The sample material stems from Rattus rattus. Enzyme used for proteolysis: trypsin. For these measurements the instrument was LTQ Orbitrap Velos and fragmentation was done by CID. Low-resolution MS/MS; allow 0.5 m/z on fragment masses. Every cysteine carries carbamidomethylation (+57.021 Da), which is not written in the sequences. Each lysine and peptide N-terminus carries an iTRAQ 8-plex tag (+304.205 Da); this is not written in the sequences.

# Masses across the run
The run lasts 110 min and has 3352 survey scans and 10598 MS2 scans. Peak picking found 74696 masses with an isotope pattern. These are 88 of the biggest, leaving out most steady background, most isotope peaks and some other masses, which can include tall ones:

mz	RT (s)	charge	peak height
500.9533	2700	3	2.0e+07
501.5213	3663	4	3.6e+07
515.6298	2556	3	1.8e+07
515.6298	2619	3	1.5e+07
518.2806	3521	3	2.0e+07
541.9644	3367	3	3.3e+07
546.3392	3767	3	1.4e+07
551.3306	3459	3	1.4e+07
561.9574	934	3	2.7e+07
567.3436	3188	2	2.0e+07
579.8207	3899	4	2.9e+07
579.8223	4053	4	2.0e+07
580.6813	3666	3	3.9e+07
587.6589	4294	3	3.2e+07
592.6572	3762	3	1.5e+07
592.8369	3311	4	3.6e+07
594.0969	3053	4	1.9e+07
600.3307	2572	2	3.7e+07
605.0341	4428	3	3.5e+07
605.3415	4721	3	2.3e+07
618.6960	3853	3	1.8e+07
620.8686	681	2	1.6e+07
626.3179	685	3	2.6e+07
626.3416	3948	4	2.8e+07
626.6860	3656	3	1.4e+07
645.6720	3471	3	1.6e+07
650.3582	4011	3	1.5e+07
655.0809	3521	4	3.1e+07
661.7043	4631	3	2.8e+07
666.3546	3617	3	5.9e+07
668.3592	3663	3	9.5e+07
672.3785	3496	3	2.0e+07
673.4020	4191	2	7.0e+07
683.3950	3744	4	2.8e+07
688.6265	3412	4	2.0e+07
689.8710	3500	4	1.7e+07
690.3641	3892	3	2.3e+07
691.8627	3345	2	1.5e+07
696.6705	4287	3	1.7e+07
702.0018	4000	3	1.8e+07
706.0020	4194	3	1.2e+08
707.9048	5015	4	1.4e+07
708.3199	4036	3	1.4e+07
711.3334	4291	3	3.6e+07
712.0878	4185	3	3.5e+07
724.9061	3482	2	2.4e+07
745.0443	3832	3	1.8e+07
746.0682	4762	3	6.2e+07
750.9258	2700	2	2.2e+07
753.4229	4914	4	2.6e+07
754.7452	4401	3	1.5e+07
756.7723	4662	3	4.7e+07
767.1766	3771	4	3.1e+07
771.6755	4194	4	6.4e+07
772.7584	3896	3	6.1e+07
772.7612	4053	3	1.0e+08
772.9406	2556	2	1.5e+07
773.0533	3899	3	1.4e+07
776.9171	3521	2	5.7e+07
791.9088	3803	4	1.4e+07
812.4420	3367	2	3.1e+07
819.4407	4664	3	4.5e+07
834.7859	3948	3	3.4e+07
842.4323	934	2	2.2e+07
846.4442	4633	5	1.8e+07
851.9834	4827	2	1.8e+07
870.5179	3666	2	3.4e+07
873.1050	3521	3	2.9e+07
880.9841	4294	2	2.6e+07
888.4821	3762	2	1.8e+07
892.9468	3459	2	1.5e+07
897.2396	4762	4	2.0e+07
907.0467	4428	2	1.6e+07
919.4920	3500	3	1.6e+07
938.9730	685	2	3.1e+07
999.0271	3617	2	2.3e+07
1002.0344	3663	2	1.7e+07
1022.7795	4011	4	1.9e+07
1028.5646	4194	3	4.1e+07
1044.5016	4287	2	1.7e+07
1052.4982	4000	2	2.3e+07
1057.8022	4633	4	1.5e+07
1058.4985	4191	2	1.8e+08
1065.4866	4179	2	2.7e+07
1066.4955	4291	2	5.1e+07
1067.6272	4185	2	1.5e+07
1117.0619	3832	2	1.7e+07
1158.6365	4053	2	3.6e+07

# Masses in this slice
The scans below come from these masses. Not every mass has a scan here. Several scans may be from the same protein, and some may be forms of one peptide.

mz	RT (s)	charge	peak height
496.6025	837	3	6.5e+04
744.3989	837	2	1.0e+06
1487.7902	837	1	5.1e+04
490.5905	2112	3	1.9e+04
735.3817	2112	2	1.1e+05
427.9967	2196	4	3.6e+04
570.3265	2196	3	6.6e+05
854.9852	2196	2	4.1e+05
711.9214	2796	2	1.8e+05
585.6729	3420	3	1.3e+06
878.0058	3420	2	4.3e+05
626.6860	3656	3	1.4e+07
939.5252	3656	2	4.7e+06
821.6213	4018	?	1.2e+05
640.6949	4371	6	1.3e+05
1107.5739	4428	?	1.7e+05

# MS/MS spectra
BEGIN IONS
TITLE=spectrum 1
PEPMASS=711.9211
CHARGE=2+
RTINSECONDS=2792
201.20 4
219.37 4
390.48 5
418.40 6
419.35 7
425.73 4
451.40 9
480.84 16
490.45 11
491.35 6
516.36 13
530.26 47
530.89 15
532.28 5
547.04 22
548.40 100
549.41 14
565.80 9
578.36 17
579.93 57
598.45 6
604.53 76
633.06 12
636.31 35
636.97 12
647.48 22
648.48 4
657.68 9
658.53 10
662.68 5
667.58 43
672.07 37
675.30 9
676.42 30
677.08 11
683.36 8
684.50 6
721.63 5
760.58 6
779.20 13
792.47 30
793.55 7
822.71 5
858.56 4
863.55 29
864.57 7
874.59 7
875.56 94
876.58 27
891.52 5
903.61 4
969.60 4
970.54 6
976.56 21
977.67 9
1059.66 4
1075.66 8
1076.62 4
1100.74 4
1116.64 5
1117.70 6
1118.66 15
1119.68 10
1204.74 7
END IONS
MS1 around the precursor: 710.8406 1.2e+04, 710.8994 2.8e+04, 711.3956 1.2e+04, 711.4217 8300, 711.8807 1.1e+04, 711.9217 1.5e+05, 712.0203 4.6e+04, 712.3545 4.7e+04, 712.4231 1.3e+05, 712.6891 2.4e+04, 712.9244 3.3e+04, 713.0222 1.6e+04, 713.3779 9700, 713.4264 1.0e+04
Peak annotations: 451.40 [y1]; 548.40 [y2]; 891.52 [y5]; 419.35 [b1]; 532.28 [b2]; 647.48 [b3]; 760.58 [b4]; 875.56 [b5]; 530.26 [y2-H2O]; 874.59 [y5-NH3]; 858.56 [b5-NH3]; 549.41 [y2 iso1]; 648.48 [b3 iso1]; 876.58 [b5 iso1]
Peptide call: NLDIDPK - 95%
Source protein: La ribonucleoprotein 1, translational regulator (Larp1, A0A8I6GJC3, Rattus norvegicus)

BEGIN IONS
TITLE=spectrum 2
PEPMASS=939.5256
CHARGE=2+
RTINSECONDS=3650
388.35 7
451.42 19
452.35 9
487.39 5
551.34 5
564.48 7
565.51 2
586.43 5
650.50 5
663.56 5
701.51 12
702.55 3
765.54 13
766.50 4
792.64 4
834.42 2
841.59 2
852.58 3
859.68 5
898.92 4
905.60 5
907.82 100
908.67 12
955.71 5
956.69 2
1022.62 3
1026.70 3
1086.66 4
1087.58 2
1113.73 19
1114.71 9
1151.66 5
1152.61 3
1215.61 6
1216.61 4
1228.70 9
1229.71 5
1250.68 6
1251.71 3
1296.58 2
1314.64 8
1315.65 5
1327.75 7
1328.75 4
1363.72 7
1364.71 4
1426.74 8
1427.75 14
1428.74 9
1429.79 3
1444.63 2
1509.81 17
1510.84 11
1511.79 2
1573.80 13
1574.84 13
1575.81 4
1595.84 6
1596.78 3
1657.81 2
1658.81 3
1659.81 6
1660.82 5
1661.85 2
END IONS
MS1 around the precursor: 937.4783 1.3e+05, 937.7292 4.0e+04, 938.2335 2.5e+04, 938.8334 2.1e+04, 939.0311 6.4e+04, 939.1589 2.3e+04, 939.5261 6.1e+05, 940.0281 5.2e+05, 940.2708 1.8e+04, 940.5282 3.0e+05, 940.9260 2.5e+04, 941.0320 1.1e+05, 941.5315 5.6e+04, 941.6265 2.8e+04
Peak annotations: 451.42 [y1]; 564.48 [y2]; 663.56 [y3]; 792.64 [y4]; 955.71 [y5]; 1026.70 [y6]; 1113.73 [y7]; 1228.70 [y8]; 1327.75 [y9]; 1426.74 [y10]; 551.34 [b2]; 650.50 [b3]; 765.54 [b4]; 852.58 [b5]; 1086.66 [b7]; 1215.61 [b8]; 1314.64 [b9]; 1427.75 [b10]; 834.42 [b5-H2O]; 905.60 [b6-H2O]; 1296.58 [b9-H2O]; 565.51 [y2 iso1]; 766.50 [b4 iso1]; 956.69 [y5 iso1]; 1087.58 [b7 iso1]; 1114.71 [y7 iso1]; 1216.61 [b8 iso1]; 1229.71 [y8 iso1]; 1315.65 [b9 iso1]; 1328.75 [y9 iso1]; 1428.74 [b10 iso1]
Peptide call: M(+15.99)VVDSAYEVIK - 99%
Source protein: L-lactate dehydrogenase B chain (Ldhb, P42123, Rattus norvegicus)

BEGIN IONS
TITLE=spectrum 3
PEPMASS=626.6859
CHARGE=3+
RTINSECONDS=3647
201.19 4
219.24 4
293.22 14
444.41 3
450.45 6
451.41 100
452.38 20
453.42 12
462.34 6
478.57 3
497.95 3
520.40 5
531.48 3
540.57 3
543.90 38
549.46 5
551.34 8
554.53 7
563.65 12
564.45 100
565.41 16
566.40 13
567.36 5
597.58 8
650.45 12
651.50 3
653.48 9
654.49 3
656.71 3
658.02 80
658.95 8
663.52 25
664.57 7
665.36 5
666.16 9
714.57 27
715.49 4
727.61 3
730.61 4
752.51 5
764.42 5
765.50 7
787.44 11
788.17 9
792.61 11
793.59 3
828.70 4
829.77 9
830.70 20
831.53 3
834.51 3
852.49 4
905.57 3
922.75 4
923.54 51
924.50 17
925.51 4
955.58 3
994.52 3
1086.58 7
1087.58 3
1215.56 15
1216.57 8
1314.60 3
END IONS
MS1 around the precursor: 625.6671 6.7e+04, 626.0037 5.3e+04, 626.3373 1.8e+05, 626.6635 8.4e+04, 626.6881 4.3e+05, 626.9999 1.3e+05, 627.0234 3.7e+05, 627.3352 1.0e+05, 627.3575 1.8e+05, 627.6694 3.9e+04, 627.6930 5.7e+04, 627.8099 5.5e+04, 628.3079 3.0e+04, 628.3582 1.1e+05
The same neutral mass as scan 2, at another charge and at about the same time. The peaks in common include scan 2's b7, b8, b9, y1, y2, y3, y4 and y5.
Peak annotations: 451.41 [y1]; 564.45 [y2]; 663.52 [y3]; 792.61 [y4]; 955.58 [y5]; 478.57 [y5++]; 551.34 [b2]; 650.45 [b3]; 765.50 [b4]; 852.49 [b5]; 923.54 [b6]; 462.34 [b6++]; 1086.58 [b7]; 543.90 [b7++]; 1215.56 [b8]; 1314.60 [b9]; 658.02 [b9++]; 714.57 [b10++]; 834.51 [b5-H2O]; 905.57 [b6-H2O]; 565.41 [y2 iso1]; 651.50 [b3 iso1]; 793.59 [y4 iso1]; 924.50 [b6 iso1]; 1087.58 [b7 iso1]; 1216.57 [b8 iso1]
Peptide call: M(+15.99)VVDSAYEVIK - 99%
Source protein: L-lactate dehydrogenase B chain (Ldhb, P42123, Rattus norvegicus)

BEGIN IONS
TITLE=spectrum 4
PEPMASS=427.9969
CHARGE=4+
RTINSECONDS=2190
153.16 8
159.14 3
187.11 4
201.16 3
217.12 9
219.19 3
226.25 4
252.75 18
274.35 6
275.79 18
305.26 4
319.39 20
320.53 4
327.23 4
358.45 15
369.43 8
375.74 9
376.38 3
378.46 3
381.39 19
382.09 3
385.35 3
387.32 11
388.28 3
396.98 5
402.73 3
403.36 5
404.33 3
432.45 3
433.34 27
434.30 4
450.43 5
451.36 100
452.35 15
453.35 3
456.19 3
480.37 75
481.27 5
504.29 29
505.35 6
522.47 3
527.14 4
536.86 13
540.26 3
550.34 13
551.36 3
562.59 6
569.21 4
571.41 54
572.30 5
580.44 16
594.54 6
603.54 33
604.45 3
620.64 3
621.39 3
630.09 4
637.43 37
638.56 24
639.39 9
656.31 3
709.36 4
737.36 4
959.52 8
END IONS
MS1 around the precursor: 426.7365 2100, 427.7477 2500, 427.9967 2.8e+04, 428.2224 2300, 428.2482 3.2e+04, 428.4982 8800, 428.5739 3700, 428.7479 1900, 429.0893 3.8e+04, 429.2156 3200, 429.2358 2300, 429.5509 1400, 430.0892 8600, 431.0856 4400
Peak annotations: 451.36 [y1]; 550.34 [y2]; 275.79 [y2++]; 637.43 [y3]; 319.39 [y3++]; 375.74 [y4++]; 603.54 [y8++]; 433.34 [b1]; 504.29 [b2]; 252.75 [b2++]; 959.52 [b6]; 480.37 [b6++]; 536.86 [b7++]; 580.44 [b8++]; 571.41 [b8-H2O++]; 452.35 [y1 iso1]; 505.35 [b2 iso1]; 551.36 [y2 iso1]
Peptide call: QAPDNEISVK - 99%
Source protein: Cell growth-regulating nucleolar protein (Lyar, Q6AYK5, Rattus norvegicus)

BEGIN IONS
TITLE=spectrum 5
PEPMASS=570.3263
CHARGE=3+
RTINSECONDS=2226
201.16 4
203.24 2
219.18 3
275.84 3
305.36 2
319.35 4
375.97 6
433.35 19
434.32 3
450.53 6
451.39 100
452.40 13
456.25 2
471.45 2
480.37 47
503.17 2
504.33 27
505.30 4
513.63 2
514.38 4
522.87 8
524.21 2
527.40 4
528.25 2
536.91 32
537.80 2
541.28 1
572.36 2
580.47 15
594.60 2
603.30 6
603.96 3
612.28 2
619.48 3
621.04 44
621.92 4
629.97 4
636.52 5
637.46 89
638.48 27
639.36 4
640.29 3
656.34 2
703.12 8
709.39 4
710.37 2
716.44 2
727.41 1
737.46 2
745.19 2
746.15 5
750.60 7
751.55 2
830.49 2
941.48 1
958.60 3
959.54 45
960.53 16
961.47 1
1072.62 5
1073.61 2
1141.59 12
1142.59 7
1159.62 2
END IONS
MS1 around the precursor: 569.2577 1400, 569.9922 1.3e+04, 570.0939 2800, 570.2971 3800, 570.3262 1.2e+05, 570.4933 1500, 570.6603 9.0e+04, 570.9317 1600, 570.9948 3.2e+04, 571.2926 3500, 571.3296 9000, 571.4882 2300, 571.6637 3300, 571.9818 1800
The same neutral mass as scan 4, at another charge. Shared peaks include that scan's b7++, b8++, y1, y2++, y3, y3++, y4++ and y8++.
Peak annotations: 451.39 [y1]; 275.84 [y2++]; 637.46 [y3]; 319.35 [y3++]; 750.60 [y4]; 375.97 [y4++]; 603.30 [y8++]; 433.35 [b1]; 504.33 [b2]; 716.44 [b4]; 830.49 [b5]; 959.54 [b6]; 480.37 [b6++]; 1072.62 [b7]; 536.91 [b7++]; 1159.62 [b8]; 580.47 [b8++]; 619.48 [y3-H2O]; 1141.59 [b8-H2O]; 621.04 [b9-H2O++]; 452.40 [y1 iso1]; 505.30 [b2 iso1]; 638.48 [y3 iso1]; 751.55 [y4 iso1]; 960.53 [b6 iso1]; 1073.61 [b7 iso1]
Peptide call: QAPDNEISVK - 99%
Source protein: Cell growth-regulating nucleolar protein (Lyar, Q6AYK5, Rattus norvegicus)

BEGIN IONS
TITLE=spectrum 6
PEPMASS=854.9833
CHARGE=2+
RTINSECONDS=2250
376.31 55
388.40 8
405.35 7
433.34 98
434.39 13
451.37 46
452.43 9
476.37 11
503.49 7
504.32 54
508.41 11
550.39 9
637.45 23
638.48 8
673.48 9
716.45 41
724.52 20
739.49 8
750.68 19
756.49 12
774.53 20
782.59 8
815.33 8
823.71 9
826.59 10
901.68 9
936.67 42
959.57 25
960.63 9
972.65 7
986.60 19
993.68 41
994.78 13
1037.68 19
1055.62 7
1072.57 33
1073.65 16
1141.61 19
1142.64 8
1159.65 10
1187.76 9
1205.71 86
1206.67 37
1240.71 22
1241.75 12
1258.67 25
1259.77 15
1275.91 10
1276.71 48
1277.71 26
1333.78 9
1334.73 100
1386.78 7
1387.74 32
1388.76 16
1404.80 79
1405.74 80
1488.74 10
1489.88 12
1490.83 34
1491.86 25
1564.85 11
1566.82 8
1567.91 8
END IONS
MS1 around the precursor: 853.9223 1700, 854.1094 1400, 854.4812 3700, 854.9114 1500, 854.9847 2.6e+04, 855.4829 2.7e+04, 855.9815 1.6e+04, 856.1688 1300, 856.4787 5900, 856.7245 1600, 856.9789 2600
The same neutral mass as scan 5, in a different charge state and at about the same time. The peaks in common include scan 5's b2, b4, b6, b7, b8, y1, y3 and y4.
Peak annotations: 451.37 [y1]; 550.39 [y2]; 637.45 [y3]; 750.68 [y4]; 993.68 [y6]; 1205.71 [y8]; 1276.71 [y9]; 433.34 [b1]; 504.32 [b2]; 716.45 [b4]; 959.57 [b6]; 1072.57 [b7]; 1159.65 [b8]; 1258.67 [b9]; 1187.76 [y8-H2O]; 1055.62 [b7-NH3]; 1141.61 [b8-H2O]; 1240.71 [b9-H2O]; 405.35 [a1]; 476.37 [a2]; 434.39 [b1 iso1]; 452.43 [y1 iso1]; 638.48 [y3 iso1]; 960.63 [b6 iso1]; 994.78 [y6 iso1]; 1073.65 [b7 iso1]; 1206.67 [y8 iso1]; 1241.75 [b9-H2O iso1]; 1259.77 [b9 iso1]; 1277.71 [y9 iso1]
Peptide call: QAPDNEISVK - 99%
Source protein: Cell growth-regulating nucleolar protein (Lyar, Q6AYK5, Rattus norvegicus)

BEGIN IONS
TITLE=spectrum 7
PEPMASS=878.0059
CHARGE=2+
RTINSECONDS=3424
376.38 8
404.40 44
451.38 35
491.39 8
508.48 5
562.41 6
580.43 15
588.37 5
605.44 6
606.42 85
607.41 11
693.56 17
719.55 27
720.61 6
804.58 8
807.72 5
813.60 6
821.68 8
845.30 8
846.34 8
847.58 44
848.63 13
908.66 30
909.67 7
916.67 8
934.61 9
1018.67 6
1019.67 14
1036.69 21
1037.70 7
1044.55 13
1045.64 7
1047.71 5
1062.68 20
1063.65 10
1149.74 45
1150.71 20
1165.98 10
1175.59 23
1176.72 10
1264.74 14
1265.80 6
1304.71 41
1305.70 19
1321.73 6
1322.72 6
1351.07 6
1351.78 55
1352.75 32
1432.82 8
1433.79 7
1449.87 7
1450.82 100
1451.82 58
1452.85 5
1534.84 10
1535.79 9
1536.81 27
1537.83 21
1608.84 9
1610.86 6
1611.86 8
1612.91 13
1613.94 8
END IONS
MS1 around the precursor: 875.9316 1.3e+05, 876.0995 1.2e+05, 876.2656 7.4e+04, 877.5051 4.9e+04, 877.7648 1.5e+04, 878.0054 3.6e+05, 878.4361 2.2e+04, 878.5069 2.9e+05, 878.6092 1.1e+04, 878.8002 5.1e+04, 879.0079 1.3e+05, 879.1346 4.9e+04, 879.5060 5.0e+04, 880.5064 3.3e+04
Peak annotations: 451.38 [y1]; 580.43 [y2]; 693.56 [y3]; 821.68 [y4]; 908.66 [y5]; 1036.69 [y6]; 1149.74 [y7]; 1264.74 [y8]; 1351.78 [y9]; 404.40 [b1]; 491.39 [b2]; 606.42 [b3]; 719.55 [b4]; 847.58 [b5]; 934.61 [b6]; 1062.68 [b7]; 1175.59 [b8]; 1304.71 [b9]; 562.41 [y2-H2O]; 804.58 [y4-NH3]; 1018.67 [y6-H2O]; 1019.67 [y6-NH3]; 588.37 [b3-H2O]; 916.67 [b6-H2O]; 1044.55 [b7-H2O]; 376.38 [a1]; 607.41 [b3 iso1]; 720.61 [b4 iso1]; 848.63 [b5 iso1]; 909.67 [y5 iso1]; 1037.70 [y6 iso1]; 1063.65 [b7 iso1]; 1150.71 [y7 iso1]; 1176.72 [b8 iso1]; 1265.80 [y8 iso1]; 1305.70 [b9 iso1]; 1352.75 [y9 iso1]
Peptide call: VSDIQSQLEK - 99%
Source protein: ATP-dependent RNA helicase (Ddx18, Q5XHY0, Rattus norvegicus)

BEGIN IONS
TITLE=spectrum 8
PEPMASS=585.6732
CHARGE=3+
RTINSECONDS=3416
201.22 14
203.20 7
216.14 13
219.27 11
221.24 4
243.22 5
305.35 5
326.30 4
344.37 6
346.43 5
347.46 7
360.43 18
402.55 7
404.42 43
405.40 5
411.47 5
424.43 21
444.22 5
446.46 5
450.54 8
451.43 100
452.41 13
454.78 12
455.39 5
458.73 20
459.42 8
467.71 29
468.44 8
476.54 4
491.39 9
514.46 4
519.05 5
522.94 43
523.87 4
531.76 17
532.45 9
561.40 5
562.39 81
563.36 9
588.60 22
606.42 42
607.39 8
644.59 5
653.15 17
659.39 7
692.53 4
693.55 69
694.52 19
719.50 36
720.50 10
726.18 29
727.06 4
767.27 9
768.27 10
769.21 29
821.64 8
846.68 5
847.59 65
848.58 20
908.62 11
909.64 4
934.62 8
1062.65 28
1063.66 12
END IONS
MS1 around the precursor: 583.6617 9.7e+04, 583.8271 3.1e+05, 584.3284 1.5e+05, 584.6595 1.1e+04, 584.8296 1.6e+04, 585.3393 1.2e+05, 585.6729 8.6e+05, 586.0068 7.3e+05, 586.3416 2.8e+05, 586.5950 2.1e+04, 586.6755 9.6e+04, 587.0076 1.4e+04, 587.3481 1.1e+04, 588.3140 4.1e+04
Same neutral mass as scan 7, in a different charge state and at about the same time. Recurring here: scan 7's b4, b5, b6, b7, y1, y3, y4 and y5.
Peak annotations: 451.43 [y1]; 693.55 [y3]; 347.46 [y3++]; 821.64 [y4]; 411.47 [y4++]; 908.62 [y5]; 454.78 [y5++]; 519.05 [y6++]; 404.42 [b1]; 491.39 [b2]; 606.42 [b3]; 719.50 [b4]; 360.43 [b4++]; 847.59 [b5]; 424.43 [b5++]; 934.62 [b6]; 467.71 [b6++]; 1062.65 [b7]; 531.76 [b7++]; 588.60 [b8++]; 653.15 [b9++]; 522.94 [b7-H2O++]; 405.40 [b1 iso1]; 452.41 [y1 iso1]; 607.39 [b3 iso1]; 694.52 [y3 iso1]; 720.50 [b4 iso1]; 848.58 [b5 iso1]; 909.64 [y5 iso1]; 1063.66 [b7 iso1]
Peptide call: VSDIQSQLEK - 99%
Source protein: ATP-dependent RNA helicase (Ddx18, Q5XHY0, Rattus norvegicus)

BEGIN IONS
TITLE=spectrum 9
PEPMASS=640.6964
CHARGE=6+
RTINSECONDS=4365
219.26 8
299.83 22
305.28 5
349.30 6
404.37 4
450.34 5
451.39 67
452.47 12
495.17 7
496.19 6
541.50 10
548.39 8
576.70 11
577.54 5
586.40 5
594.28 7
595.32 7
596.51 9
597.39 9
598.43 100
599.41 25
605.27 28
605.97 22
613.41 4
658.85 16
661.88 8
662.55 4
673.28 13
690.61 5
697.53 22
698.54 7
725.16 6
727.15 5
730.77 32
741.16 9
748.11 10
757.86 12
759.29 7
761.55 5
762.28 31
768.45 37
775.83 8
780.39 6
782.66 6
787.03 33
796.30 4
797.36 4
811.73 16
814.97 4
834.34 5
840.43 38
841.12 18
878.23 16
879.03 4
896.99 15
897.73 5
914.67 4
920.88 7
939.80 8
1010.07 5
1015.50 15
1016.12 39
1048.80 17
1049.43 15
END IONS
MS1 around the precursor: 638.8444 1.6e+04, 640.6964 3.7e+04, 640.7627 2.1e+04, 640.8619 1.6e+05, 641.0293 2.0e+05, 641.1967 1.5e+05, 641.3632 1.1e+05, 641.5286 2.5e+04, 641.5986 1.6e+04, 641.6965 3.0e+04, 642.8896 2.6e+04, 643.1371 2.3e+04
Peak annotations: no ion series assigned
Peptide call: no reliable match

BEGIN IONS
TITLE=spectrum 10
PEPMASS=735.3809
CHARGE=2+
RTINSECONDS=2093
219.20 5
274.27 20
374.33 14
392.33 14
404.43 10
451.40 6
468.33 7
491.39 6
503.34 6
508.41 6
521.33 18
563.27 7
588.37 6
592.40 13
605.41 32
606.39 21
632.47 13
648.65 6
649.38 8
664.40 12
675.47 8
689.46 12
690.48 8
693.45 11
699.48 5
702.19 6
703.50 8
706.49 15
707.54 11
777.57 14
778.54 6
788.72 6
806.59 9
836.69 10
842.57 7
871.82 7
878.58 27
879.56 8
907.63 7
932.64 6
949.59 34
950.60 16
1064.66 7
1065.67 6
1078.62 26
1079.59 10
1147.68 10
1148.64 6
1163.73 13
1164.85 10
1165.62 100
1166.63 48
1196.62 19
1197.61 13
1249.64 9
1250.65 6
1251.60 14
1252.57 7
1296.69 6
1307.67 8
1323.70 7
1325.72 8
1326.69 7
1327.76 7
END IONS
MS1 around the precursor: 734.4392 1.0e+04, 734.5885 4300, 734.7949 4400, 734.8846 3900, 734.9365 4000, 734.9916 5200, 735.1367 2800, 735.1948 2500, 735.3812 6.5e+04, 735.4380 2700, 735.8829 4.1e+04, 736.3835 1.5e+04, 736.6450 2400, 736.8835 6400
Peak annotations: 274.27 [y2]; 563.27 [y4]; 664.40 [y5]; 777.57 [y6]; 878.58 [y7]; 949.59 [y8]; 1078.62 [y9]; 392.33 [b1]; 521.33 [b2]; 592.40 [b3]; 693.45 [b4]; 806.59 [b5]; 907.63 [b6]; 1196.62 [b8]; 932.64 [y8-NH3]; 503.34 [b2-H2O]; 675.47 [b4-H2O]; 879.56 [y7 iso1]; 950.60 [y8 iso1]; 1079.59 [y9 iso1]; 1197.61 [b8 iso1]
Peptide call: SEATLTCEVR - 99%
Source protein: Nectin cell adhesion molecule 2 (Nectin2, Q5FVC5, Rattus norvegicus)

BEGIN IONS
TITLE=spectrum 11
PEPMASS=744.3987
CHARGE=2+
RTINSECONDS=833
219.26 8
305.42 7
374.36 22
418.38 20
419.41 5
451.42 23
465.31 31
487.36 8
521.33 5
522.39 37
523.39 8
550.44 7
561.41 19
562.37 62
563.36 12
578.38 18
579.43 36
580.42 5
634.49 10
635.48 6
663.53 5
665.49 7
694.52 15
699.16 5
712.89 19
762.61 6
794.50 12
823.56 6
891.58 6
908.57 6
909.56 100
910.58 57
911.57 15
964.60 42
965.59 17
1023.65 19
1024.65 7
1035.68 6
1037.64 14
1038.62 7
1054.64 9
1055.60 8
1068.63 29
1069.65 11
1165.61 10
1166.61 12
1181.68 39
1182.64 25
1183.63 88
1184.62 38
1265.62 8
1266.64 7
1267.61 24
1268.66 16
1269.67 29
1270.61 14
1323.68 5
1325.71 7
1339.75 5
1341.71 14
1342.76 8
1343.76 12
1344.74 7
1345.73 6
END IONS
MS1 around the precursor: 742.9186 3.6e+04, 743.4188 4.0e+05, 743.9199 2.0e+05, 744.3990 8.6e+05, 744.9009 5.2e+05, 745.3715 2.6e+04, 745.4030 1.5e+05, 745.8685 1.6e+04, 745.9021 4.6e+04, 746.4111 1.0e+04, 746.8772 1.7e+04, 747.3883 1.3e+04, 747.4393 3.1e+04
Peak annotations: 451.42 [y1]; 579.43 [y2]; 694.52 [y3]; 823.56 [y4]; 910.58 [y5]; 1023.65 [y6]; 465.31 [b1]; 578.38 [b2]; 665.49 [b3]; 794.50 [b4]; 909.56 [b5]; 1037.64 [b6]; 561.41 [y2-H2O]; 891.58 [b5-H2O]; 550.44 [a2]; 580.42 [y2 iso1]; 911.57 [y5 iso1]; 1024.65 [y6 iso1]; 1038.62 [b6 iso1]
Peptide call: CISEDQK - 99%
Source protein: Cell growth-regulating nucleolar protein (Lyar, Q6AYK5, Rattus norvegicus)

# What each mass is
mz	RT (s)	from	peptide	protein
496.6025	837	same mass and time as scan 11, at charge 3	CISEDQK	Lyar
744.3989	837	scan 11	CISEDQK	Lyar
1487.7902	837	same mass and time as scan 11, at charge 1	CISEDQK	Lyar
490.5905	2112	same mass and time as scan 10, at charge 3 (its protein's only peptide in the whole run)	SEATLTCEVR	Nectin2 (rests on one peptide)
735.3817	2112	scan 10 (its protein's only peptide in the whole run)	SEATLTCEVR	Nectin2 (rests on one peptide)
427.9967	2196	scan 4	QAPDNEISVK	Lyar
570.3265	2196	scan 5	QAPDNEISVK	Lyar
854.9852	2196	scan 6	QAPDNEISVK	Lyar
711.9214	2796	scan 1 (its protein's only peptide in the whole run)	NLDIDPK	Larp1 (rests on one peptide)
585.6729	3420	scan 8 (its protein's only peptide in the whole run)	VSDIQSQLEK	Ddx18 (rests on one peptide)
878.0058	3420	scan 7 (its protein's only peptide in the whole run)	VSDIQSQLEK	Ddx18 (rests on one peptide)
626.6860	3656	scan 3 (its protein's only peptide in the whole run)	M(+15.99)VVDSAYEVIK	Ldhb (rests on one peptide)
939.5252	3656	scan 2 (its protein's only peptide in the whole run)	M(+15.99)VVDSAYEVIK	Ldhb (rests on one peptide)
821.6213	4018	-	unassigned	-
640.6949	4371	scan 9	unassigned	-
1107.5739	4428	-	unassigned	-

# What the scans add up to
- Scans 4, 5, 6 and 11: 2 peptides of Cell growth-regulating nucleolar protein (Lyar, Q6AYK5, Rattus norvegicus). These scans cover residues 51-57 and 328-337 of its 386 residues.